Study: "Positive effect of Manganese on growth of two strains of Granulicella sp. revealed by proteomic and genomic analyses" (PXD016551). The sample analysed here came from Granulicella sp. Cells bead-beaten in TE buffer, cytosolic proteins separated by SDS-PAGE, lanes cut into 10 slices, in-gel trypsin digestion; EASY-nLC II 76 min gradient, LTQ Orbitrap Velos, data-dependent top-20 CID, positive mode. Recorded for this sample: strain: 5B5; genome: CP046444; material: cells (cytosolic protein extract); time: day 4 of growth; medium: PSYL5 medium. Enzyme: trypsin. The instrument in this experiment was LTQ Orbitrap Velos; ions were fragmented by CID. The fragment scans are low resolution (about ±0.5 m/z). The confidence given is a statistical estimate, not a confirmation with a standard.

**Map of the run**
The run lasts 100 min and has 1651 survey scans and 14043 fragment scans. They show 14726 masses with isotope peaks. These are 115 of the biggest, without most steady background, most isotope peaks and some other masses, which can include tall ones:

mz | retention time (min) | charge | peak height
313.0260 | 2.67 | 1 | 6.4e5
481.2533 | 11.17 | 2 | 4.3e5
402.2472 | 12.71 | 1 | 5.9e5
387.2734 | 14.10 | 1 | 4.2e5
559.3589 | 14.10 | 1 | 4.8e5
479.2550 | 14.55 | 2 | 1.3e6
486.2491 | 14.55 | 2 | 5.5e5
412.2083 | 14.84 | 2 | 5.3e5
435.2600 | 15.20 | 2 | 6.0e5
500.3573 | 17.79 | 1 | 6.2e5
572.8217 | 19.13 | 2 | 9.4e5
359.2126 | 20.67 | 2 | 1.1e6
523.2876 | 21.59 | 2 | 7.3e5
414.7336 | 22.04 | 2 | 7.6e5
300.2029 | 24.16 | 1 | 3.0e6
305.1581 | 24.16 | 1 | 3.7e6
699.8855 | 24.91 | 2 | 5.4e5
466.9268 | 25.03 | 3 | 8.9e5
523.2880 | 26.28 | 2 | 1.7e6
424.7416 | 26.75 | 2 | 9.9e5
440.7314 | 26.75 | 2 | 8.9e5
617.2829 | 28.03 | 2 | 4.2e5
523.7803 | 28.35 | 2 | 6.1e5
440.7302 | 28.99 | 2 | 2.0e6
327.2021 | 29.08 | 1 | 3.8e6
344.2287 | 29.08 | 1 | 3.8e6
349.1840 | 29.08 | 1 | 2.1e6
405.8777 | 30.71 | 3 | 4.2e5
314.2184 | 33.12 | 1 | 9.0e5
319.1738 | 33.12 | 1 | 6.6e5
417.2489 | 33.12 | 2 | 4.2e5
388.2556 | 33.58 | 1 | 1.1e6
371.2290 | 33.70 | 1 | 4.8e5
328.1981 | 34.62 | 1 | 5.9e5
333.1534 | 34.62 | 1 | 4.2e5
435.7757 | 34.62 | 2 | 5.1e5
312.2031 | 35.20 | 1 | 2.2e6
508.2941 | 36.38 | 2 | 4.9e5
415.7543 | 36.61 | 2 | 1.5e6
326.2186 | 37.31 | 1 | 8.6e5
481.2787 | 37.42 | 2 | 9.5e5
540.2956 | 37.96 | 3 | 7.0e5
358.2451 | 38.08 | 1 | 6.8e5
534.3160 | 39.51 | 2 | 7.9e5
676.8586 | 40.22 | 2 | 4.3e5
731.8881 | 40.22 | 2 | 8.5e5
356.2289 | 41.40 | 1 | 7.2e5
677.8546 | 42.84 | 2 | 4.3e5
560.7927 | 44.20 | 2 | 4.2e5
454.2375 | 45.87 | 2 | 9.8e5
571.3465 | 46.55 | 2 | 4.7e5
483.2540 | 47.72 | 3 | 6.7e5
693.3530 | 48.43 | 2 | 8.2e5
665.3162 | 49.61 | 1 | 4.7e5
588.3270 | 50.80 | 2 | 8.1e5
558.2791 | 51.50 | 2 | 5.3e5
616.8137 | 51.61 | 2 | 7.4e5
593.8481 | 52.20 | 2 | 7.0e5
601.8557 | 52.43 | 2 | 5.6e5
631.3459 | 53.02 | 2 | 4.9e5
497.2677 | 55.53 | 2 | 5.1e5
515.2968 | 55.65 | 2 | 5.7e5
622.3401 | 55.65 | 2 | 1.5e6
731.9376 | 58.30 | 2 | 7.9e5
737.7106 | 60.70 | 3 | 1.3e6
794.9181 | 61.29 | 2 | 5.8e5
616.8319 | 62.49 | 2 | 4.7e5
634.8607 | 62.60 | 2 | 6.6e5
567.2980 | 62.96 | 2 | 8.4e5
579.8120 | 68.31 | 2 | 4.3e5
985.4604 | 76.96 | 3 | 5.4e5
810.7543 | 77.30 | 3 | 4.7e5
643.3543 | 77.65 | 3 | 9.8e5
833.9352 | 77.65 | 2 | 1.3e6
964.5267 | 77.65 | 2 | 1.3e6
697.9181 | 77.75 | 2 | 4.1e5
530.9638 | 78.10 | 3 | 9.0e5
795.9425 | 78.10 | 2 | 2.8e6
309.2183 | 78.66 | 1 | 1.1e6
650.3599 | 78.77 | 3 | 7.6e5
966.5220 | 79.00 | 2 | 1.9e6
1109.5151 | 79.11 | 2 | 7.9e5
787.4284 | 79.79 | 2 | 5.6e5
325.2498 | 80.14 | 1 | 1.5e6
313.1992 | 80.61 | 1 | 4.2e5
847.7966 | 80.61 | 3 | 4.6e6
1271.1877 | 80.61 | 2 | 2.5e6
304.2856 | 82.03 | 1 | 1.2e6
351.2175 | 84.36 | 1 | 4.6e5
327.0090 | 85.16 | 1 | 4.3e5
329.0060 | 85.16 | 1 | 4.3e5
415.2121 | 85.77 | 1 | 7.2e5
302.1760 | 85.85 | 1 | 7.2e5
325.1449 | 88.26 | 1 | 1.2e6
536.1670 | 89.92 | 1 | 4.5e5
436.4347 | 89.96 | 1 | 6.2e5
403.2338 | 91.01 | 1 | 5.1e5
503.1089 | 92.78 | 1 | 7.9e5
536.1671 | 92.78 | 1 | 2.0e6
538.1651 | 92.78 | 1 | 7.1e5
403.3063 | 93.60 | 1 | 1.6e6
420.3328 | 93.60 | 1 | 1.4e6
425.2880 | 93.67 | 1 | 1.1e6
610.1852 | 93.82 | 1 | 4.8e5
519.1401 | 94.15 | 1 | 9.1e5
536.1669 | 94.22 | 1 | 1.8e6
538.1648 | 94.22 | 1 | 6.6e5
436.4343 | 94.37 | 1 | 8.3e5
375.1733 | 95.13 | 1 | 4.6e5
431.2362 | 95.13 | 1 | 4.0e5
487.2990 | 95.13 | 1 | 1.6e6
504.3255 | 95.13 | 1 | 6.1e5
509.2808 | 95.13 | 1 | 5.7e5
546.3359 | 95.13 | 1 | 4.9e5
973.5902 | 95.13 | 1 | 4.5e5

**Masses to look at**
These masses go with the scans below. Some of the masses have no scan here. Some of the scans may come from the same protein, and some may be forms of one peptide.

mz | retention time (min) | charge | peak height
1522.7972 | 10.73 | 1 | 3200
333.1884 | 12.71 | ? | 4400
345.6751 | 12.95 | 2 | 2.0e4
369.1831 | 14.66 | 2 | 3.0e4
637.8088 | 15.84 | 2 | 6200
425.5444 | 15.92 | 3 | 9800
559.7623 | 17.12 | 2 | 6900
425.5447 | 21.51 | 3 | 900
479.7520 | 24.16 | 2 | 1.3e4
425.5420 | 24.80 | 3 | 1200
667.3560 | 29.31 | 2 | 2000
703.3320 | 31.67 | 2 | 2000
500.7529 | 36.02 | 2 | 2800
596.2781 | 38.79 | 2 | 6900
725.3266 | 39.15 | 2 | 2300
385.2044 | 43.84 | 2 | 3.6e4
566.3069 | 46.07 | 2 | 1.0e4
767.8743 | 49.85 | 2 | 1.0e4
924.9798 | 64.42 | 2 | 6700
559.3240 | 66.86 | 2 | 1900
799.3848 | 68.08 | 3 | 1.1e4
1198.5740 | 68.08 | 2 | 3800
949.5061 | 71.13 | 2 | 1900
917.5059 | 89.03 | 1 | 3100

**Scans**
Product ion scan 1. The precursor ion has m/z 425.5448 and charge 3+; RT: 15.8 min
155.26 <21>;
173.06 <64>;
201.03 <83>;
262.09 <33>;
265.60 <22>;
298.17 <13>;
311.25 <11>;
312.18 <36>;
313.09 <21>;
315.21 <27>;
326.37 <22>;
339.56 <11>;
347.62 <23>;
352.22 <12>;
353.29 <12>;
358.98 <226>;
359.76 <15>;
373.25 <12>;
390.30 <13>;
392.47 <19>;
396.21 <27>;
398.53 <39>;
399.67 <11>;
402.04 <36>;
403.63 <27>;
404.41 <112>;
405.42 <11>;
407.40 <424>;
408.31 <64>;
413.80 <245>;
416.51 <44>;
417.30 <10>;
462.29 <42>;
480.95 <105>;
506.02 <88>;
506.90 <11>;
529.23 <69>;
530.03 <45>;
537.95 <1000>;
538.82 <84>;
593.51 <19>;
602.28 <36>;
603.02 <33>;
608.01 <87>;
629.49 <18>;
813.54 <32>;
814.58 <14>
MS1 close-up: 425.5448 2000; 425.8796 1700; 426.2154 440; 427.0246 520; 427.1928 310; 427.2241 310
Labelled peaks:
a(2)+ 173.06
b(2)+ 201.03
b(3)+ 315.21
y(6)++ 358.98
y(7)++ 407.40
y(3)+ 416.51
b(4)+ 462.29
y(8)++ 480.95
y(9)++ 537.95
y(7)+ 813.54
y(7)+ 13C 814.58
Putative peptide: AENM(ox)PADNIKR [0.99]

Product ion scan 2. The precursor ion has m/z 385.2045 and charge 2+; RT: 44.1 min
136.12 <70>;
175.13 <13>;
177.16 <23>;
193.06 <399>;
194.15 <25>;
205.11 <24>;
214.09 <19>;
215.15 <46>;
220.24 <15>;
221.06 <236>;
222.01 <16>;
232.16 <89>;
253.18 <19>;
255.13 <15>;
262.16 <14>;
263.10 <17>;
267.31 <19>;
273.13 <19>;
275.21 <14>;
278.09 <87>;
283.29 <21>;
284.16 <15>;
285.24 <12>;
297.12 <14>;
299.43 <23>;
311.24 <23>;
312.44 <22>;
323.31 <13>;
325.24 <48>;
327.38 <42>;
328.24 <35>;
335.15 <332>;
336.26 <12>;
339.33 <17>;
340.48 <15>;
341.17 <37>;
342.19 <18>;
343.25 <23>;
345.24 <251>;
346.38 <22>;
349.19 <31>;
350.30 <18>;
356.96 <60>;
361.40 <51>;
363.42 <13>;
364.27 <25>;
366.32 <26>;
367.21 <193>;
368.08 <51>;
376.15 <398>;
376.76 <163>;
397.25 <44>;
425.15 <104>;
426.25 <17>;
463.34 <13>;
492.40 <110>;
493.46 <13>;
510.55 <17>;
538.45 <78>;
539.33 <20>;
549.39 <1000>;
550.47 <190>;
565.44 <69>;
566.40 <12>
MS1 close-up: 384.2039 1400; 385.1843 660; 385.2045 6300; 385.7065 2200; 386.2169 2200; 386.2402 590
Labelled peaks:
Y immonium 136.12
a(2)+ 193.06
y(2)-NH3+ 215.15
b(2)+ 221.06
y(2)+ 232.16
b(3)+ 278.09
y(3)+ 345.24
prec-H2O++ 376.15
b(4)+ 425.15
b(4)+ 13C 426.25
y(4)+ 492.40
y(4)+ 13C 493.46
y(5)+ 549.39
y(5)+ 13C 550.47
Putative peptide: GYGFLGR [0.99]

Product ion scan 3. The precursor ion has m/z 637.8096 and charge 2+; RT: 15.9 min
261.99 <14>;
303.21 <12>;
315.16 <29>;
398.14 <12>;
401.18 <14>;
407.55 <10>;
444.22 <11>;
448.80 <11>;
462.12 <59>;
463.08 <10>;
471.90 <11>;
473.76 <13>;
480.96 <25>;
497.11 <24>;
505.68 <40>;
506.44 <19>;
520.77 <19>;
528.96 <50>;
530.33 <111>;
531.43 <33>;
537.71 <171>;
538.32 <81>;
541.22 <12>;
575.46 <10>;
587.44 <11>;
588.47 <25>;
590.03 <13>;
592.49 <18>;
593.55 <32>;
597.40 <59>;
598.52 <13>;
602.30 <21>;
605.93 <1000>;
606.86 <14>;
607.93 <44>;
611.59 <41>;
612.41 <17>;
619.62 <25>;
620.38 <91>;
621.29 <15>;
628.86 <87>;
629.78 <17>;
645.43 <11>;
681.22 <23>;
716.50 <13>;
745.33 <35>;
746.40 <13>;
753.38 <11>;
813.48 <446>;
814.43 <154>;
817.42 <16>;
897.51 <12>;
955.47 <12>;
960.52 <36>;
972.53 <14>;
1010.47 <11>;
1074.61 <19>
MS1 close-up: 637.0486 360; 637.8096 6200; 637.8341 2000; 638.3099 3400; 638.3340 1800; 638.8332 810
The same neutral mass as scan 1, in a different charge state and at about the same time. Recurring here: that scan's b(3)+, b(4)+, y(7)+, y(8)++ and y(9)++.
Labelled peaks:
b(3)+ 315.16
b(4)+ 462.12
b(4)+ 13C 463.08
y(8)++ 480.96
y(9)-H2O++ 528.96
y(4)+ 530.33
y(4)+ 13C 531.43
y(9)++ 537.71
prec-H2O++ 628.86
b(7)+ 745.33
b(7)+ 13C 746.40
y(7)+ 813.48
y(7)+ 13C 814.43
y(8)+ 960.52
Putative peptide: AENM(ox)PADNIKR [0.90]

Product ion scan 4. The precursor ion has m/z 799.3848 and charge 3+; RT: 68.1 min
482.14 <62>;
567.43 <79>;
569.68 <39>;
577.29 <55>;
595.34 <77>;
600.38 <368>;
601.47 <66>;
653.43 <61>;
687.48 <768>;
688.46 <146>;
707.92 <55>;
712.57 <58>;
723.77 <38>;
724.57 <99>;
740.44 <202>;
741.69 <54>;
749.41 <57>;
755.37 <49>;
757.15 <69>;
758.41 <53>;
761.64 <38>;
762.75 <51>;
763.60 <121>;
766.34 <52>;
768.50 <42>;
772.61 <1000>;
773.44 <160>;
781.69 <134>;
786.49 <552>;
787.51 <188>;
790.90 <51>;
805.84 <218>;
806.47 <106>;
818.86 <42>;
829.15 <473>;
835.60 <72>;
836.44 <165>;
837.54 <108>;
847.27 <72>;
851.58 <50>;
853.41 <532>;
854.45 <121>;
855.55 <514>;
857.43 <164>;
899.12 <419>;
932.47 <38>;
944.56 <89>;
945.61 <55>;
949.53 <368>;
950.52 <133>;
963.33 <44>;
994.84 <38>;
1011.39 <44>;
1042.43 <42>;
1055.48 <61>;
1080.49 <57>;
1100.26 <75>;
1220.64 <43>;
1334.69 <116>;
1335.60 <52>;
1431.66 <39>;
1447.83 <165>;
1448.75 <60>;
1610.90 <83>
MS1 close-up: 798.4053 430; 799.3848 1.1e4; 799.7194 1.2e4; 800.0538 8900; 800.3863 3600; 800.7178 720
Labelled peaks:
b(5)+ 577.29
y(5)+ 600.38
y(6)+ 687.48
y(6)+ 13C 688.46
b(6)+ 740.44
y(14)-H2O++ 763.60
y(7)-H2O+ 768.50
y(14)++ 772.61
y(7)+ 786.49
y(7)+ 13C 787.51
b(14)++ 805.84
y(15)++ 829.15
b(7)-H2O+ 835.60
b(7)-NH3+ 836.44
b(7)-NH3+ 13C 837.54
b(7)+ 853.41
b(7)+ 13C 854.45
b(15)++ 855.55
b(16)++ 899.12
y(8)+ 949.53
b(12)+ 1334.69
b(12)+ 13C 1335.60
b(13)+ 1447.83
b(13)+ 13C 1448.75
b(14)+ 1610.90
Putative peptide: SPDYNYLPGPDDIYVSPSQIR [0.90]

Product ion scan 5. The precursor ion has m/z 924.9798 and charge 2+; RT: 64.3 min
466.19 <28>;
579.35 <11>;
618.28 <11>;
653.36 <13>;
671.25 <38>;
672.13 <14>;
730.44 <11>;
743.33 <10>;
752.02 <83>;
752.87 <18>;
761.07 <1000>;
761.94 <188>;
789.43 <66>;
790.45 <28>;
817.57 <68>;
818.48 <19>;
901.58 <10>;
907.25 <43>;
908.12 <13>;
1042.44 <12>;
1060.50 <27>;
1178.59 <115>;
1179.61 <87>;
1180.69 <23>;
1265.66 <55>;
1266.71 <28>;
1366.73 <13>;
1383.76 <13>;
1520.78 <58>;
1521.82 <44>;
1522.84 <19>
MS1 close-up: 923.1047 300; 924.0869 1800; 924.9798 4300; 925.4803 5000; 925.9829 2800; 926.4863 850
Labelled peaks:
y(5)+ 579.35
b(7)-H2O+ 653.36
b(7)+ 671.25
b(7)+ 13C 672.13
y(14)-H2O++ 752.02
y(14)++ 761.07
y(7)+ 789.43
y(7)+ 13C 790.45
y(15)++ 817.57
b(10)-H2O+ 1042.44
b(10)+ 1060.50
y(10)+ 1178.59
y(10)+ 13C 1179.61
y(11)+ 1265.66
y(11)+ 13C 1266.71
b(13)+ 1383.76
y(14)+ 1520.78
y(14)+ 13C 1521.82
Putative peptide: TNIPGTSPYEPIIGFSR [0.99]

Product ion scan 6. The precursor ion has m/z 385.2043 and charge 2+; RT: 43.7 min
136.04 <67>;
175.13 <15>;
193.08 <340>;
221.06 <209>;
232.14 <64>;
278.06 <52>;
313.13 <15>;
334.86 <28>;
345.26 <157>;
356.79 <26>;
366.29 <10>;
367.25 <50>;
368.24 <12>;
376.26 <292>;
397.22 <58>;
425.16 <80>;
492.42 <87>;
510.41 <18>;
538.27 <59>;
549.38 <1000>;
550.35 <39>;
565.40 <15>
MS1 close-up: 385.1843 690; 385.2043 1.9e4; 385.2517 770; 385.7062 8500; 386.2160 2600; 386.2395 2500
Same precursor as scan 2 and at about the same time. The peaks in common include scan 2's b(2)+, b(3)+, b(4)+, y(2)+, y(3)+, y(4)+ and y(5)+.
Labelled peaks:
Y immonium 136.04
y(1)+ 175.13
a(2)+ 193.08
b(2)+ 221.06
y(2)+ 232.14
b(3)+ 278.06
y(3)+ 345.26
y(6)++ 356.79
prec-H2O++ 376.26
a(4)+ 397.22
b(4)+ 425.16
y(4)+ 492.42
b(5)+ 538.27
y(5)+ 549.38
y(5)+ 13C 550.35
Putative peptide: GYGFLGR [0.99]

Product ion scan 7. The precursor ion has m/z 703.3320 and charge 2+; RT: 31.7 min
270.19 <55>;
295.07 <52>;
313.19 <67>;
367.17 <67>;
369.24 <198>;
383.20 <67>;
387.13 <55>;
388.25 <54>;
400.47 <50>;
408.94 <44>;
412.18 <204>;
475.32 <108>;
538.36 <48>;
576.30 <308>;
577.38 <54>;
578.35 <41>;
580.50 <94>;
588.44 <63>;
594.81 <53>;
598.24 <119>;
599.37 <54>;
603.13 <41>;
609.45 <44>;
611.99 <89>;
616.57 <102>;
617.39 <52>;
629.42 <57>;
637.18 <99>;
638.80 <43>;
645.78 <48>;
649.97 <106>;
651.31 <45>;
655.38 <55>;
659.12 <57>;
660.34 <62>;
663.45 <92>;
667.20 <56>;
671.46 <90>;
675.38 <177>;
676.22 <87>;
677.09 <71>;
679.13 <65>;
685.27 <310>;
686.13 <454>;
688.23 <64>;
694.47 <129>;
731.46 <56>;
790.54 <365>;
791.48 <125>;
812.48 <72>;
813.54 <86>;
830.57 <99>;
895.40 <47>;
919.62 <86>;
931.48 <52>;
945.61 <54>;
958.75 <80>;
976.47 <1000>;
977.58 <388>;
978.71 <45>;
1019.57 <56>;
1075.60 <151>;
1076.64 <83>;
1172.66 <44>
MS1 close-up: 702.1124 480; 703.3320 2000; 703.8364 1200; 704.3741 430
Labelled peaks: nothing assigned
Putative peptide: not identified

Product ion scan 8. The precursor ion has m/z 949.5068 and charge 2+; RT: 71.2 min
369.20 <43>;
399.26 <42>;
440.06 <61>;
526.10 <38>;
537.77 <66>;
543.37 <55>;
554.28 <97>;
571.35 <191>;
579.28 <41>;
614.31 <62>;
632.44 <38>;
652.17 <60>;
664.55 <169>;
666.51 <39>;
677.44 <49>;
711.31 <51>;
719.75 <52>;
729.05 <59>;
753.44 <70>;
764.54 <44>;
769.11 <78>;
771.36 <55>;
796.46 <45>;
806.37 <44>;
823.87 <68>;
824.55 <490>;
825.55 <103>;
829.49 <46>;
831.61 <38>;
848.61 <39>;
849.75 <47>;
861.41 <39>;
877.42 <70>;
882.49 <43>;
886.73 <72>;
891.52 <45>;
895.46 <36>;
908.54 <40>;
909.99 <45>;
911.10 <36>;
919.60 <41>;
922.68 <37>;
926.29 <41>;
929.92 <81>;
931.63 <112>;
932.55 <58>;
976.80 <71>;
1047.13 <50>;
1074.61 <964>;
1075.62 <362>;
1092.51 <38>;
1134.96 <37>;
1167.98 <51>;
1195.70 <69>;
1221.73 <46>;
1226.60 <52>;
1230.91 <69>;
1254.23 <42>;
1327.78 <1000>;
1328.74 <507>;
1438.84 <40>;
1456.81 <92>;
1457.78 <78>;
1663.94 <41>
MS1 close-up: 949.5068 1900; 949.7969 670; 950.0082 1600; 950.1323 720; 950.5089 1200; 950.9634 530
Labelled peaks:
a(6)+ 543.37
b(6)-NH3+ 554.28
b(6)+ 571.35
y(5)+ 614.31
y(12)++ 664.55
y(13)++ 729.05
a(9)+ 796.46
b(9)-H2O+ 806.37
b(9)+ 824.55
b(9)+ 13C 825.55
y(7)+ 848.61
y(9)+ 1074.61
y(9)+ 13C 1075.62
y(12)+ 1327.78
y(12)+ 13C 1328.74
y(13)-H2O+ 1438.84
y(13)+ 1456.81
y(13)+ 13C 1457.78
Putative peptide: GEAAIEPGVPESFNVLIR [0.90]

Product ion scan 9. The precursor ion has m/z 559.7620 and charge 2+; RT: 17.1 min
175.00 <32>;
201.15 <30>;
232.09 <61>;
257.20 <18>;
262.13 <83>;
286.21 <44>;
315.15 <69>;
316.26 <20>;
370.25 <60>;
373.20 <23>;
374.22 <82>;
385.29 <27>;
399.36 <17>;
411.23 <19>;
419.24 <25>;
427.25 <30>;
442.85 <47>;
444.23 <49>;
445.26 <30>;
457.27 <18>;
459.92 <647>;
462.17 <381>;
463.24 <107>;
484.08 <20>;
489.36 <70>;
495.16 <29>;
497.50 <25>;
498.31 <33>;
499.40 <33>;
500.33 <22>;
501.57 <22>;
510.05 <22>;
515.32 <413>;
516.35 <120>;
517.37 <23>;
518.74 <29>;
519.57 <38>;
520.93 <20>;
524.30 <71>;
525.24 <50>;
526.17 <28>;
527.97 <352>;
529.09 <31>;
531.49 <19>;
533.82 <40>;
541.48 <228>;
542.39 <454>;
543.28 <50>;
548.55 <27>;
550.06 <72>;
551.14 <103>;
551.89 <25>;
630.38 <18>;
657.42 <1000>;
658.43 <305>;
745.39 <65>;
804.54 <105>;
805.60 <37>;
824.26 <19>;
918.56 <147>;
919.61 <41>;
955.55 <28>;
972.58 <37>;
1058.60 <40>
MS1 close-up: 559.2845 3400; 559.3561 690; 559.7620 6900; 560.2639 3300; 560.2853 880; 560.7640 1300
Compared with scan 3, this peptide measures about 156.10 Da lighter. Shared peaks include that scan's b(3)+, b(4)+ and b(7)+. Moved by the same mass, divided by the ion's charge: scan 3's y(4)+ to 374.22 (y(3)+ here), y(7)+ to 657.42 (y(6)+ here), y(8)+ to 804.54 (y(7)+ here), y(9)++ to 459.92 (y(8)++ here).
Labelled peaks:
b(2)+ 201.15
b(3)+ 315.15
y(3)+ 374.22
b(4)-H2O+ 444.23
y(8)++ 459.92
b(4)+ 462.17
b(4)+ 13C 463.24
y(4)+ 489.36
y(9)-H2O++ 515.32
b(5)-H2O+ 541.48
prec-H2O++ 551.14
b(6)+ 630.38
y(6)+ 657.42
y(6)+ 13C 658.43
b(7)+ 745.39
y(7)+ 804.54
y(7)+ 13C 805.60
y(8)+ 918.56
y(8)+ 13C 919.61
b(9)-NH3+ 955.55
b(9)+ 972.58
Putative peptide: AENM(ox)PADNIK [0.99]

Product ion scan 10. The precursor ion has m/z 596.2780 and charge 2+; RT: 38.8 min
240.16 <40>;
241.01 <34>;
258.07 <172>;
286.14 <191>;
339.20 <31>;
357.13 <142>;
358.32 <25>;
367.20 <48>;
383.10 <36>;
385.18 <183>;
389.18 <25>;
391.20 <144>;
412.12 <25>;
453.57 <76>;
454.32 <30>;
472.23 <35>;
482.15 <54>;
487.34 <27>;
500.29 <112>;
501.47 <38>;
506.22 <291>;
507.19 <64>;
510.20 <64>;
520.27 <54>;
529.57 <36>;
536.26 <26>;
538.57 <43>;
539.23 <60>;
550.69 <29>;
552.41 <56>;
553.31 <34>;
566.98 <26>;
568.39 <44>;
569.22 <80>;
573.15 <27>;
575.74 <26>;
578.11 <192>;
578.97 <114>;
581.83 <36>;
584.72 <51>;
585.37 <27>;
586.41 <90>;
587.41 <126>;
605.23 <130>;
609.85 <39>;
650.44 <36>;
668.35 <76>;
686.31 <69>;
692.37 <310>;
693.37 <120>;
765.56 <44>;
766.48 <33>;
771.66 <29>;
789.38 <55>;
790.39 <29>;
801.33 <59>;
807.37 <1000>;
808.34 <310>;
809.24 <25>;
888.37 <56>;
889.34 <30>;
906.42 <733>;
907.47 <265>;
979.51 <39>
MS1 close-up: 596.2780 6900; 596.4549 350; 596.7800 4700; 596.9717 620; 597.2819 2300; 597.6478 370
Labelled peaks:
a(3)+ 258.07
b(3)+ 286.14
a(4)+ 357.13
b(4)-H2O+ 367.20
b(4)+ 385.18
y(3)+ 391.20
a(5)+ 472.23
b(5)-H2O+ 482.15
b(5)+ 500.29
b(5)+ 13C 501.47
y(4)+ 506.22
y(4)+ 13C 507.19
b(6)-H2O+ 569.22
y(5)+ 605.23
b(7)-H2O+ 668.35
b(7)+ 686.31
y(6)+ 692.37
y(6)+ 13C 693.37
y(7)-H2O+ 789.38
b(8)+ 801.33
y(7)+ 807.37
y(7)+ 13C 808.34
y(8)+ 906.42
y(8)+ 13C 907.47
Putative peptide: N(deam)GIVDSVDSER [0.99]

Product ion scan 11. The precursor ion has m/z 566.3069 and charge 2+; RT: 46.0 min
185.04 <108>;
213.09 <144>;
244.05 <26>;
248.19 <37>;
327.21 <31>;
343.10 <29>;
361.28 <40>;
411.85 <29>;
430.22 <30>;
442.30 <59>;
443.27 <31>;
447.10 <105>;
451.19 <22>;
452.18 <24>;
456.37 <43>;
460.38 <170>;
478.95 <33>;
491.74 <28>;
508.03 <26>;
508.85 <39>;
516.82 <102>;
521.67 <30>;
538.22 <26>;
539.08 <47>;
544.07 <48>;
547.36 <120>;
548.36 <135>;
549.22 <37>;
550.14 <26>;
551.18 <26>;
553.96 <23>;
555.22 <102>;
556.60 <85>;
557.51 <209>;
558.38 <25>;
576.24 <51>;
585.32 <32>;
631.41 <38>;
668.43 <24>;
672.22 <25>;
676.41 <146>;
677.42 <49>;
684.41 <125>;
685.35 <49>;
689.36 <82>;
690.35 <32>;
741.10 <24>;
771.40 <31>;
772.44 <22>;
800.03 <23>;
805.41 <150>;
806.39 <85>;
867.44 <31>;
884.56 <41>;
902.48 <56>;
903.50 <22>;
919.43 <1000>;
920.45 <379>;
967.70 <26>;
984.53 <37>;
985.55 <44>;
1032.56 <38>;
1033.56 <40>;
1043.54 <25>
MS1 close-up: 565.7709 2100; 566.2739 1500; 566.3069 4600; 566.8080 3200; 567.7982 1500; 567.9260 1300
Labelled peaks:
a(2)+ 185.04
b(2)+ 213.09
y(2)+ 248.19
b(3)+ 327.21
y(3)+ 361.28
b(4)+ 456.37
y(7)++ 460.38
y(8)++ 516.82
y(4)+ 547.36
prec-H2O++ 557.51
b(5)+ 585.32
y(5)+ 676.41
y(5)+ 13C 677.42
b(6)+ 771.40
y(6)+ 805.41
y(6)+ 13C 806.39
b(7)-NH3+ 867.44
b(7)+ 884.56
y(7)-NH3+ 902.48
y(7)-NH3+ 13C 903.50
y(7)+ 919.43
y(7)+ 13C 920.45
b(8)+ 985.55
y(8)+ 1032.56
Putative peptide: VLNEEWITK [0.99]

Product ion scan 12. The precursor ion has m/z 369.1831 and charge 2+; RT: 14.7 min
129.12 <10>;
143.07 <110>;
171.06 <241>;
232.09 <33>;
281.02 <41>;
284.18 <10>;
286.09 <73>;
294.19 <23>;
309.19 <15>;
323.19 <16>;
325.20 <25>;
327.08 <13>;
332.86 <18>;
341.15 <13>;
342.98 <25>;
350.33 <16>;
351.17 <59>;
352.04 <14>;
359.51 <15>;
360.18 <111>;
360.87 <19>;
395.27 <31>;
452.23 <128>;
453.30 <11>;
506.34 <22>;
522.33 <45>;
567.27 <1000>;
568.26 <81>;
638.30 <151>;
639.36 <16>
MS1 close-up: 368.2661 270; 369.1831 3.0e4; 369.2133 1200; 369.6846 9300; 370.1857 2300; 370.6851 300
Labelled peaks:
a(2)+ 143.07
b(2)+ 171.06
y(2)+ 232.09
b(3)+ 286.09
b(4)-H2O+ 325.20
b(4)+ 342.98
prec-H2O++ 360.18
y(3)+ 395.27
y(4)+ 452.23
y(4)+ 13C 453.30
b(5)+ 506.34
y(5)+ 567.27
y(5)+ 13C 568.26
y(6)+ 638.30
y(6)+ 13C 639.36
Putative peptide: VADGYGR [0.99]

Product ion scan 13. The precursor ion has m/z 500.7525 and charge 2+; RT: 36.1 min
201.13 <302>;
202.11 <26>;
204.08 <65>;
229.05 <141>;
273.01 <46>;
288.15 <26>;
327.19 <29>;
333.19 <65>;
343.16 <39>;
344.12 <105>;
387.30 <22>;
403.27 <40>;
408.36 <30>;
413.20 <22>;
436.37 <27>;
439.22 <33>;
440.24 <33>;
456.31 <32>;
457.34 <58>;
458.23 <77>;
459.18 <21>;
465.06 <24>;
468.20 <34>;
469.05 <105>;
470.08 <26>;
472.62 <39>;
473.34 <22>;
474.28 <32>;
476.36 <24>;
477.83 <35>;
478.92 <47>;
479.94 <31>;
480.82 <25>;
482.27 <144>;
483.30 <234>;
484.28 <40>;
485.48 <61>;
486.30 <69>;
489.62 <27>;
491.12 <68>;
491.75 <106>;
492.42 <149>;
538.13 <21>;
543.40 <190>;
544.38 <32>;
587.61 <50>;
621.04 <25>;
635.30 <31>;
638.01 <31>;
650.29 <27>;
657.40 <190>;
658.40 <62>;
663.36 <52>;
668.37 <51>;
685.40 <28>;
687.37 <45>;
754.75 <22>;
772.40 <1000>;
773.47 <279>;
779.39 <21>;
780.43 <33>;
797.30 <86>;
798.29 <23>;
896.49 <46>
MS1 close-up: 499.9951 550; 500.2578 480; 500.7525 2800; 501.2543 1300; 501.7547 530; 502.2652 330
Labelled peaks:
a(2)+ 201.13
y(2)+ 204.08
b(2)+ 229.05
y(3)+ 333.19
b(3)+ 344.12
b(4)-H2O+ 440.24
b(4)+ 458.23
b(4)+ 13C 459.18
prec-H2O++ 491.75
b(5)-NH3+ 538.13
y(5)+ 543.40
y(5)+ 13C 544.38
b(6)-H2O+ 650.29
y(6)+ 657.40
y(6)+ 13C 658.40
b(6)+ 668.37
y(7)+ 772.40
y(7)+ 13C 773.47
b(7)-H2O+ 779.39
b(7)-NH3+ 780.43
b(7)+ 797.30
b(7)+ 13C 798.29
Putative peptide: DIDNPIEGK [0.99]

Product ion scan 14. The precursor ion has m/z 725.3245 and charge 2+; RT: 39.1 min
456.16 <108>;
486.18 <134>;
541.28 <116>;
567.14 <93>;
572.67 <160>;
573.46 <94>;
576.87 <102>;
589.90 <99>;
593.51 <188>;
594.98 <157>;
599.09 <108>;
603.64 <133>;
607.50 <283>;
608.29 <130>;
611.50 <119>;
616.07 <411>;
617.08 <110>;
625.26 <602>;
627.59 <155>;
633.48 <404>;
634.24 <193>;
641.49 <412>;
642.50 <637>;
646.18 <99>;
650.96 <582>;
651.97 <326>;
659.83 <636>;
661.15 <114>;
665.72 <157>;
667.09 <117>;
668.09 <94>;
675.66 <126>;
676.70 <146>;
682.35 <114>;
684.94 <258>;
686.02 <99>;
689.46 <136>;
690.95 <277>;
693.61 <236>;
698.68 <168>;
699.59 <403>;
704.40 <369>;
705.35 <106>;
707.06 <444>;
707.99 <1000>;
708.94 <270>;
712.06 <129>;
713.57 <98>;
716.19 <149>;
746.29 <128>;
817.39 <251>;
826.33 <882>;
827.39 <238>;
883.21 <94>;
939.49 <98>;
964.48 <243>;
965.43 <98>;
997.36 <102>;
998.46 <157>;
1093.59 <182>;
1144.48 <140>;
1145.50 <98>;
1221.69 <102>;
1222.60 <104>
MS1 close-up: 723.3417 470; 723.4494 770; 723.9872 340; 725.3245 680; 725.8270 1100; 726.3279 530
Labelled peaks:
b(4)+ 486.18
y(10)++ 611.50
b(5)+ 633.48
y(6)+ 704.40
y(6)+ 13C 705.35
y(7)+ 817.39
y(8)+ 964.48
y(8)+ 13C 965.43
y(9)+ 1093.59
b(9)+ 1144.48
b(9)+ 13C 1145.50
y(10)+ 1221.69
Putative peptide: NNQEFLHNM(ox)SSI [0.50]; alternatively NNQEFLHNM(ox)SSL [0.50]

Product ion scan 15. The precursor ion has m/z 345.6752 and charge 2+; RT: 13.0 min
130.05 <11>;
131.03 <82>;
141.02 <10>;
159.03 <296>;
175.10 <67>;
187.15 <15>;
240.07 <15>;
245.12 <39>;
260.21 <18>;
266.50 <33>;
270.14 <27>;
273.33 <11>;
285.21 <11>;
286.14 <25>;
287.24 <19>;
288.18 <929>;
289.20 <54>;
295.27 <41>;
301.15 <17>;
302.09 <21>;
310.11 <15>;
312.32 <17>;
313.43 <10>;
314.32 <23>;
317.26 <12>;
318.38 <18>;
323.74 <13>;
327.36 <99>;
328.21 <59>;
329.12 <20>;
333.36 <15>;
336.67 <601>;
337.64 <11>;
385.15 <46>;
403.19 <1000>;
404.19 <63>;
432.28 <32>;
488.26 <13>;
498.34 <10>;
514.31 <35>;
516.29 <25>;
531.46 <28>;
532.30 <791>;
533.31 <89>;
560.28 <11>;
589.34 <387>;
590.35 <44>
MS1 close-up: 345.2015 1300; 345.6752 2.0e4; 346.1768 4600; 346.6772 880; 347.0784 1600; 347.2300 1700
Labelled peaks: nothing assigned
Putative peptide: unidentified

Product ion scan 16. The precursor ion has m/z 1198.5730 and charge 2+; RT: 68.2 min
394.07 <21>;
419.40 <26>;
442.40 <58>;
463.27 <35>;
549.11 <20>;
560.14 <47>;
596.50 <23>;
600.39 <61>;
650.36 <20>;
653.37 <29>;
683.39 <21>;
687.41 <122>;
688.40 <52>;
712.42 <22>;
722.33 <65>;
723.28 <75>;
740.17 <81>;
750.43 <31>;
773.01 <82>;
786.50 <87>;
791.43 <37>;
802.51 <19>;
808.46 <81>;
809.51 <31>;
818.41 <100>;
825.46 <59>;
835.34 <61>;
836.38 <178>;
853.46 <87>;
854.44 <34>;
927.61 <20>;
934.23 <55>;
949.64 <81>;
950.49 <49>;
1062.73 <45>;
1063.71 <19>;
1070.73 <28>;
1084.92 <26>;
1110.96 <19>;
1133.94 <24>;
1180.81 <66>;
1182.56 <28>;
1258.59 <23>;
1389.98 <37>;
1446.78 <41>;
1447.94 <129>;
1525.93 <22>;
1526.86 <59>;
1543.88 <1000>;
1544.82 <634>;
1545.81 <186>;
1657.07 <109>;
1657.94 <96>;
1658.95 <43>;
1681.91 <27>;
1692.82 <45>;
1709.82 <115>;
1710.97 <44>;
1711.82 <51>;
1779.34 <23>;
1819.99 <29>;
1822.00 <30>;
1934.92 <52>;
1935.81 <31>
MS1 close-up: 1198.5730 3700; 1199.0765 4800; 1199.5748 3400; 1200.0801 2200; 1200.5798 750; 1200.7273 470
The same neutral mass as scan 4, at another charge and at about the same time. The peaks in common include scan 4's b(6)+, b(7)+, y(5)+, y(6)+, y(7)+ and y(8)+.
Labelled peaks:
b(4)+ 463.27
b(5)-NH3+ 560.14
y(5)+ 600.39
y(6)+ 687.41
y(6)+ 13C 688.40
a(6)+ 712.42
b(6)-H2O+ 722.33
b(6)-NH3+ 723.28
b(6)+ 740.17
y(7)+ 786.50
a(7)+ 825.46
b(7)-H2O+ 835.34
b(7)-NH3+ 836.38
b(7)+ 853.46
b(7)+ 13C 854.44
y(8)+ 949.64
b(8)+ 950.49
y(9)+ 1062.73
y(9)+ 13C 1063.71
y(13)+ 1446.78
y(14)-H2O+ 1525.93
y(14)-NH3+ 1526.86
y(14)+ 1543.88
y(14)+ 13C 1544.82
y(15)+ 1657.07
y(15)+ 13C 1657.94
a(15)+ 1681.91
b(15)-NH3+ 1692.82
b(15)+ 1709.82
b(15)+ 13C 1710.97
y(16)+ 1819.99
Putative peptide: SPDYNYLPGPDDIYVSPSQIR [0.99]

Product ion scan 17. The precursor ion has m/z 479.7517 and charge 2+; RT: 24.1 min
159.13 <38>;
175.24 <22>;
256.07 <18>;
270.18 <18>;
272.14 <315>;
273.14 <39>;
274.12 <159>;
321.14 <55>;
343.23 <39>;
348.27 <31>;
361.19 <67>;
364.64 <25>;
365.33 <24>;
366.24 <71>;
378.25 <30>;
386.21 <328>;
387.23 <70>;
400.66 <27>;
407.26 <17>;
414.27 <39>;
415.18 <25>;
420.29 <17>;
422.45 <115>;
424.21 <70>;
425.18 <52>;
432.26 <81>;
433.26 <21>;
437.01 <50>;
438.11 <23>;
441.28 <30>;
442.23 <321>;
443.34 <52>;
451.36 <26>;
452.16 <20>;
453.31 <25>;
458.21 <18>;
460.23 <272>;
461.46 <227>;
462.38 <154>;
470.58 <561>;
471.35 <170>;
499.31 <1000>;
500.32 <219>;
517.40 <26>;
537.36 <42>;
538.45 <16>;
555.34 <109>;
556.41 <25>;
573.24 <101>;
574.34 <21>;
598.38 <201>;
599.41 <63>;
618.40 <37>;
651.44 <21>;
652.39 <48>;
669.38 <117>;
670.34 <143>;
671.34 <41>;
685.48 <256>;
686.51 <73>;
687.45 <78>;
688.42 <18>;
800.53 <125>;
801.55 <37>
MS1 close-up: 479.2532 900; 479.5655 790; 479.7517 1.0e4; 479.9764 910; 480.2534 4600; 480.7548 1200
Labelled peaks:
b(2)+ 159.13
y(1)+ 175.24
b(3)-H2O+ 256.07
y(2)+ 272.14
b(3)+ 274.12
b(4)+ 361.19
y(3)+ 386.21
y(3)+ 13C 387.23
a(5)+ 432.26
b(5)-H2O+ 442.23
b(5)-H2O+ 13C 443.34
b(5)+ 460.23
prec-H2O++ 470.58
y(4)+ 499.31
y(4)+ 13C 500.32
b(6)-H2O+ 555.34
b(6)-H2O+ 13C 556.41
b(6)+ 573.24
b(6)+ 13C 574.34
y(5)+ 598.38
y(5)+ 13C 599.41
b(7)-H2O+ 669.38
b(7)-NH3+ 670.34
b(7)-NH3+ 13C 671.34
y(6)+ 685.48
y(6)+ 13C 686.51
b(7)+ 687.45
b(7)+ 13C 688.42
y(7)+ 800.53
y(7)+ 13C 801.55
Putative peptide: TGDSVLNPR [0.99]

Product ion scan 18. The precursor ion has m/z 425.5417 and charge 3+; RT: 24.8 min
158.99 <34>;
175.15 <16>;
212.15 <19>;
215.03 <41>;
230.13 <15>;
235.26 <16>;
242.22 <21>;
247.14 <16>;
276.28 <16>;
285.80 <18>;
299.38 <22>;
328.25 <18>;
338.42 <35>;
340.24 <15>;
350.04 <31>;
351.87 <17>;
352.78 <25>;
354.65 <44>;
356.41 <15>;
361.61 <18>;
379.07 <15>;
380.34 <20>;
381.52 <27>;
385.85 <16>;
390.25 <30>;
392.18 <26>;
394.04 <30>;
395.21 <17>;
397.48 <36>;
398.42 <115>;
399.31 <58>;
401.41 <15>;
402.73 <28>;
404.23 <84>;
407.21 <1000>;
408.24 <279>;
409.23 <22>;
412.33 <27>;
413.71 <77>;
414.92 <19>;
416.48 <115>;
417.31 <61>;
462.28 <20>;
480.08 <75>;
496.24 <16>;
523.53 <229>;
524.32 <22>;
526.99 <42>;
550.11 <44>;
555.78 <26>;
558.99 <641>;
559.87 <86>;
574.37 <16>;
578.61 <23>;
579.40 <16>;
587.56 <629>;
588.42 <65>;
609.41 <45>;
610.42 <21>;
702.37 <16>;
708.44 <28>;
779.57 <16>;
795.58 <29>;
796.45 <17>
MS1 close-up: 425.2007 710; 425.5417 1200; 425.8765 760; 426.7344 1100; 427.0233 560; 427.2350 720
Labelled peaks:
b(2)+ 158.99
y(6)++ 398.42
y(3)-H2O+ 404.23
y(8)++ 523.53
y(9)++ 558.99
y(10)++ 587.56
y(6)+ 795.58
y(6)+ 13C 796.45
Putative peptide: TGASYPEM(ox)FKK [0.60]

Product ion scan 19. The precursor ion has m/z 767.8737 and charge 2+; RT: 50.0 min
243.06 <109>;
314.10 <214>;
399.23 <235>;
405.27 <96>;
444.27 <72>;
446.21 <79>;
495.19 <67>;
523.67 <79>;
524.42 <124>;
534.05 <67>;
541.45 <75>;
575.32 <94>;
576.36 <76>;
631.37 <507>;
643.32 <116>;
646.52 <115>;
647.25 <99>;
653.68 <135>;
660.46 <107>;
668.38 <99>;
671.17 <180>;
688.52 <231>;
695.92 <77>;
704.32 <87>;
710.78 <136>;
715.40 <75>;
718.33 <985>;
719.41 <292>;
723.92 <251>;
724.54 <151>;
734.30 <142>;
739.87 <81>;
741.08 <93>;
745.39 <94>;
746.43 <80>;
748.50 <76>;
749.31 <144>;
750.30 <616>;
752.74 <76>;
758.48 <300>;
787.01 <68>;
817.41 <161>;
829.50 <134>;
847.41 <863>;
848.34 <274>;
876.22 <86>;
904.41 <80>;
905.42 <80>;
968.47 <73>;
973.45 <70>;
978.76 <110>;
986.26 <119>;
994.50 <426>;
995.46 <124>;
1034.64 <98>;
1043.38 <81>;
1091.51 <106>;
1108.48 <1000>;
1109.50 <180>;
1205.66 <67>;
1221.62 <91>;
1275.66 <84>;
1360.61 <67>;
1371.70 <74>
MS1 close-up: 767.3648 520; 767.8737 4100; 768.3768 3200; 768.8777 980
Labelled peaks:
b(2)+ 243.06
b(3)+ 314.10
a(4)+ 399.23
y(3)+ 405.27
b(5)-NH3+ 524.42
b(5)+ 541.45
y(5)+ 631.37
b(6)+ 688.52
y(6)+ 718.33
y(6)+ 13C 719.41
b(7)+ 817.41
y(7)+ 847.41
y(7)+ 13C 848.34
b(8)+ 904.41
a(9)+ 973.45
y(8)+ 994.50
y(8)+ 13C 995.46
y(9)-NH3+ 1091.51
y(9)+ 1108.48
y(9)+ 13C 1109.50
y(10)+ 1221.62
y(11)-NH3+ 1275.66
b(12)+ 1360.61
Putative peptide: IEAINFESPEETR [0.99]

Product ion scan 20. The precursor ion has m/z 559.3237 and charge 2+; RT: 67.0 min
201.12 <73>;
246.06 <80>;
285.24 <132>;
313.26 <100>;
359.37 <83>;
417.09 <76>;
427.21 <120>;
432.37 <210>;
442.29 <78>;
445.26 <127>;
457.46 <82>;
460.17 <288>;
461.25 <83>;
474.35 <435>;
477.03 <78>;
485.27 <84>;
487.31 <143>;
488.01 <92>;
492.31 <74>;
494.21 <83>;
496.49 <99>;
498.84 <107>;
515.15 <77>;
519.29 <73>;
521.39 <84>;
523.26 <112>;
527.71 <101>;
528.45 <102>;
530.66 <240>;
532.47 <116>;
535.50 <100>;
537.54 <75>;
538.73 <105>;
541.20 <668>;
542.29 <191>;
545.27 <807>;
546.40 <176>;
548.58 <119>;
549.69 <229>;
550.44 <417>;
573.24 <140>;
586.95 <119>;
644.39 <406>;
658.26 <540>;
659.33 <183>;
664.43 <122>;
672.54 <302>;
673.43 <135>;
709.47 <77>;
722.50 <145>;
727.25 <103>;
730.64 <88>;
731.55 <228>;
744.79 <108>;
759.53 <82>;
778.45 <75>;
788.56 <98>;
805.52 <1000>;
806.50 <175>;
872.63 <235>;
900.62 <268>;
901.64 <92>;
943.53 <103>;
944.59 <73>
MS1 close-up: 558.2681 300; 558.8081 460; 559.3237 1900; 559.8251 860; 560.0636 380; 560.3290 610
Labelled peaks:
y(2)+ 246.06
a(4)+ 285.24
b(4)+ 313.26
y(3)+ 359.37
b(5)-H2O+ 442.29
b(5)+ 460.17
b(5)+ 13C 461.25
y(4)+ 474.35
y(5)+ 545.27
y(5)+ 13C 546.40
prec-H2O++ 550.44
b(6)+ 573.24
b(7)+ 644.39
y(6)+ 658.26
y(6)+ 13C 659.33
b(8)+ 759.53
y(7)+ 805.52
y(7)+ 13C 806.50
b(9)+ 872.63
b(10)+ 943.53
b(10)+ 13C 944.59
Putative peptide: GAAIFLADLAR [0.99]

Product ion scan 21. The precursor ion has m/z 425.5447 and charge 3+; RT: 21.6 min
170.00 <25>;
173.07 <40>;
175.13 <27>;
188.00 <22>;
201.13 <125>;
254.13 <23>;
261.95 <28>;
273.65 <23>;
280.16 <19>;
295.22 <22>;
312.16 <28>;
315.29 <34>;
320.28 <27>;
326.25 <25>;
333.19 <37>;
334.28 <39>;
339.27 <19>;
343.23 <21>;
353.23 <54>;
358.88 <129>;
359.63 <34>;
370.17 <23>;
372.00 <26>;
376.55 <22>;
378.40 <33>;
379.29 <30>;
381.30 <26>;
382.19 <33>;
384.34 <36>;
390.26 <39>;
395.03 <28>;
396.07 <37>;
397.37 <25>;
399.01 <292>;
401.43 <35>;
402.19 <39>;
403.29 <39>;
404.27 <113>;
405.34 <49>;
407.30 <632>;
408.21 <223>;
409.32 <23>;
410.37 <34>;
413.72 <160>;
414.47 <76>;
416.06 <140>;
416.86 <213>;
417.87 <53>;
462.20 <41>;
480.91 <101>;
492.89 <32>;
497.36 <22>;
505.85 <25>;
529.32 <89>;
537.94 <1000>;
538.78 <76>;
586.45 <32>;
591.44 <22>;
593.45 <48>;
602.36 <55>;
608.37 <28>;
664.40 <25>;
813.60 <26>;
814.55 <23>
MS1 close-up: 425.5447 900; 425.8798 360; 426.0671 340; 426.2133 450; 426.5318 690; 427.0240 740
The same precursor as scan 1, but 6 min later. The peaks in common include that scan's b(2)+, b(4)+, y(3)+, y(6)++, y(7)+, y(7)++, y(8)++ and y(9)++.
Labelled peaks:
a(2)+ 173.07
y(1)+ 175.13
b(2)+ 201.13
y(6)++ 358.88
y(7)++ 407.30
y(3)+ 416.06
b(4)+ 462.20
y(8)++ 480.91
y(9)++ 537.94
y(7)+ 813.60
Putative peptide: AENM(ox)PADNIKR [0.98]

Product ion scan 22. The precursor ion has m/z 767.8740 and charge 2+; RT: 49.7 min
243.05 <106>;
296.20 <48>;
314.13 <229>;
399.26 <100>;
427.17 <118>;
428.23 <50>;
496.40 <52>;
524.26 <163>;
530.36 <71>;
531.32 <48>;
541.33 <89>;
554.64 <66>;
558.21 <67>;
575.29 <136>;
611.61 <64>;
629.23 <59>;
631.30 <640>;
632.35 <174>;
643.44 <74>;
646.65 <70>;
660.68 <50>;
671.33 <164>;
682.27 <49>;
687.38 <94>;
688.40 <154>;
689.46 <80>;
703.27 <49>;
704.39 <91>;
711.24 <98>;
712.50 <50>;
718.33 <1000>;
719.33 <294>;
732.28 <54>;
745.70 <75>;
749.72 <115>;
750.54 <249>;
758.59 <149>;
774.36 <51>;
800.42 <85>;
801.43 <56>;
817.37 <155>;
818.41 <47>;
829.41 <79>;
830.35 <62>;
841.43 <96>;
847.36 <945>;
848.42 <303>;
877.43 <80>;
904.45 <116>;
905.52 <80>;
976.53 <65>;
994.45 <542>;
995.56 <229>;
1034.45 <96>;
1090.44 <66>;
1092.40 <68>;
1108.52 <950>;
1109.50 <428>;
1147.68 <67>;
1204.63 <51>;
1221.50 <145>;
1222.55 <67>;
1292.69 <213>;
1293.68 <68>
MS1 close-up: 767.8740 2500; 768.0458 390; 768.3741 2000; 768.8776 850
The same precursor as scan 19 and at about the same time. Recurring here: that scan's b(7)+, b(8)+, y(5)+, y(6)+, y(7)+, y(8)+, y(9)+ and y(10)+.
Labelled peaks:
b(2)+ 243.05
b(3)-H2O+ 296.20
b(3)+ 314.13
a(4)+ 399.26
b(4)+ 427.17
b(5)-NH3+ 524.26
b(5)+ 541.33
y(5)+ 631.30
y(5)+ 13C 632.35
b(6)-NH3+ 671.33
b(6)+ 688.40
b(6)+ 13C 689.46
y(12)++ 711.24
y(6)+ 718.33
y(6)+ 13C 719.33
b(7)-NH3+ 800.42
b(7)-NH3+ 13C 801.43
b(7)+ 817.37
b(7)+ 13C 818.41
y(7)-H2O+ 829.41
y(7)+ 847.36
y(7)+ 13C 848.42
b(8)+ 904.45
b(8)+ 13C 905.52
y(8)-H2O+ 976.53
y(8)+ 994.45
y(8)+ 13C 995.56
y(9)-H2O+ 1090.44
y(9)+ 1108.52
y(9)+ 13C 1109.50
y(10)-NH3+ 1204.63
y(10)+ 1221.50
y(10)+ 13C 1222.55
y(11)+ 1292.69
y(11)+ 13C 1293.68
Putative peptide: IEAINFESPEETR [0.99]

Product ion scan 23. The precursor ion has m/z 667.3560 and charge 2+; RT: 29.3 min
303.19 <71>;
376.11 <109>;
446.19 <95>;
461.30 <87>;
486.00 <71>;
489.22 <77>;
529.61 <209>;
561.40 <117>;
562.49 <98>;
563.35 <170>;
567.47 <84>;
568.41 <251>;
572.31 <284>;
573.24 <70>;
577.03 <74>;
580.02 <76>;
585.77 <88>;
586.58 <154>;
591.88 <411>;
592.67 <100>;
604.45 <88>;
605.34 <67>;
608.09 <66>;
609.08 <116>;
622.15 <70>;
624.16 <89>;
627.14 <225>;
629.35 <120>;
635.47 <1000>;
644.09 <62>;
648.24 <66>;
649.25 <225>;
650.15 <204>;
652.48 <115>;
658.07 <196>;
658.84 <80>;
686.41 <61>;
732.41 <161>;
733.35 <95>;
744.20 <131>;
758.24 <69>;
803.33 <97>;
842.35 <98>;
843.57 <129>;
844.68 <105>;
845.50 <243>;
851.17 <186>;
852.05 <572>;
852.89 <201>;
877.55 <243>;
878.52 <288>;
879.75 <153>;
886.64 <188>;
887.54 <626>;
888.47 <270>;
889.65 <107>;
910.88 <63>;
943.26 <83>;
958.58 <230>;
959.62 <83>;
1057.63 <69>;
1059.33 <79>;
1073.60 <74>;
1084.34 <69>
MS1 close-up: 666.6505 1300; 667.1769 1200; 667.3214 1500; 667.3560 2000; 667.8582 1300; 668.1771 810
Labelled peaks:
b(3)+ 376.11
a(4)+ 461.30
b(4)+ 489.22
y(9)++ 529.61
y(5)+ 604.45
y(6)+ 732.41
y(6)+ 13C 733.35
b(7)-NH3+ 842.35
y(7)+ 845.50
y(8)+ 958.58
y(8)+ 13C 959.62
y(9)+ 1057.63
b(9)+ 1073.60
Putative peptide: M(ox)EVILKEDVNK [0.75]

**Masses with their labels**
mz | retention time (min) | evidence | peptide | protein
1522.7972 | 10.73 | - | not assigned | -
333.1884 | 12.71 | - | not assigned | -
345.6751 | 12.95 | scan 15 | not assigned | -
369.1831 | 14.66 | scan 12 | VADGYGR | rplI
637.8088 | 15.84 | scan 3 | AENM(ox)PADNIKR | Probable transcriptional regulatory protein HDF16_002547 (A0A7W8E3U9)
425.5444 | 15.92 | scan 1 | AENM(ox)PADNIKR | Probable transcriptional regulatory protein HDF16_002547 (A0A7W8E3U9)
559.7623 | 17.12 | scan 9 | AENM(ox)PADNIK | Probable transcriptional regulatory protein HDF16_002547 (A0A7W8E3U9)
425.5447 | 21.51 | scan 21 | AENM(ox)PADNIKR | Probable transcriptional regulatory protein HDF16_002547 (A0A7W8E3U9)
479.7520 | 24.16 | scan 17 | TGDSVLNPR | fusA
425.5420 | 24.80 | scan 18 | TGASYPEM(ox)FKK (uncertain) | DUF507 domain-containing protein (A0A7W7ZHS2), if the peptide is right
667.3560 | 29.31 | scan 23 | M(ox)EVILKEDVNK (uncertain) | rplI, if the peptide is right
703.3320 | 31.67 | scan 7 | not assigned | -
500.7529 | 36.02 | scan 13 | DIDNPIEGK | Hypoxanthine phosphoribosyltransferase (A0A4Q0T5I0)
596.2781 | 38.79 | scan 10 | N(deam)GIVDSVDSER | rpoB
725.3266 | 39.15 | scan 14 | NNQEFLHNM(ox)SSI (I or L uncertain) | rho
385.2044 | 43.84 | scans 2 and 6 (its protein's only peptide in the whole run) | GYGFLGR | CspA family cold shock protein (A0A7W7ZDE7) (rests on one peptide)
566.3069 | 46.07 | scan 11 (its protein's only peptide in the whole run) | VLNEEWITK | GCN5-related N-acetyltransferase (A0A4Q0SVB9) (rests on one peptide)
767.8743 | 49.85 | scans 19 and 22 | IEAINFESPEETR | rho
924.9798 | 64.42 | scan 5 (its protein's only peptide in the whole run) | TNIPGTSPYEPIIGFSR | Bona fide RidA/YjgF/TdcF/RutC subgroup (A0A4Q0T324) (rests on one peptide)
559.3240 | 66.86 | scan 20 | GAAIFLADLAR | Hypoxanthine phosphoribosyltransferase (A0A4Q0T5I0)
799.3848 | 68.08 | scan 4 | SPDYNYLPGPDDIYVSPSQIR | rho
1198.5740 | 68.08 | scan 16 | SPDYNYLPGPDDIYVSPSQIR | rho
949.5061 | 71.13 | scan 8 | GEAAIEPGVPESFNVLIR | rpoB
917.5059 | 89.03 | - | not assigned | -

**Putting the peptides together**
- Scans 1, 3, 9 and 21: 2 peptides of Probable transcriptional regulatory protein HDF16_002547 (HDF16_002547, A0A7W8E3U9, Granulicella aggregans). These scans cover residues 58-68 of its 247 residues.
- Scans 4, 14, 16, 19 and 22: 3 peptides of Transcription termination factor Rho (rho, A0A7W7ZFG1, Granulicella aggregans). These scans cover residues 67-87, 116-128 and 405-416 of its 416 residues.
- Scans 8 and 10: 2 peptides of DNA-directed RNA polymerase subunit beta (rpoB, A0A4Q0T5U3, Granulicella sibirica). These scans cover residues 832-842 and 1444-1461 of its 1490 residues.
- Scans 13 and 20: 2 peptides of Hypoxanthine phosphoribosyltransferase (GRAN_0186, A0A4Q0T5I0, Granulicella sibirica). These scans cover residues 43-53 and 84-92 of its 179 residues.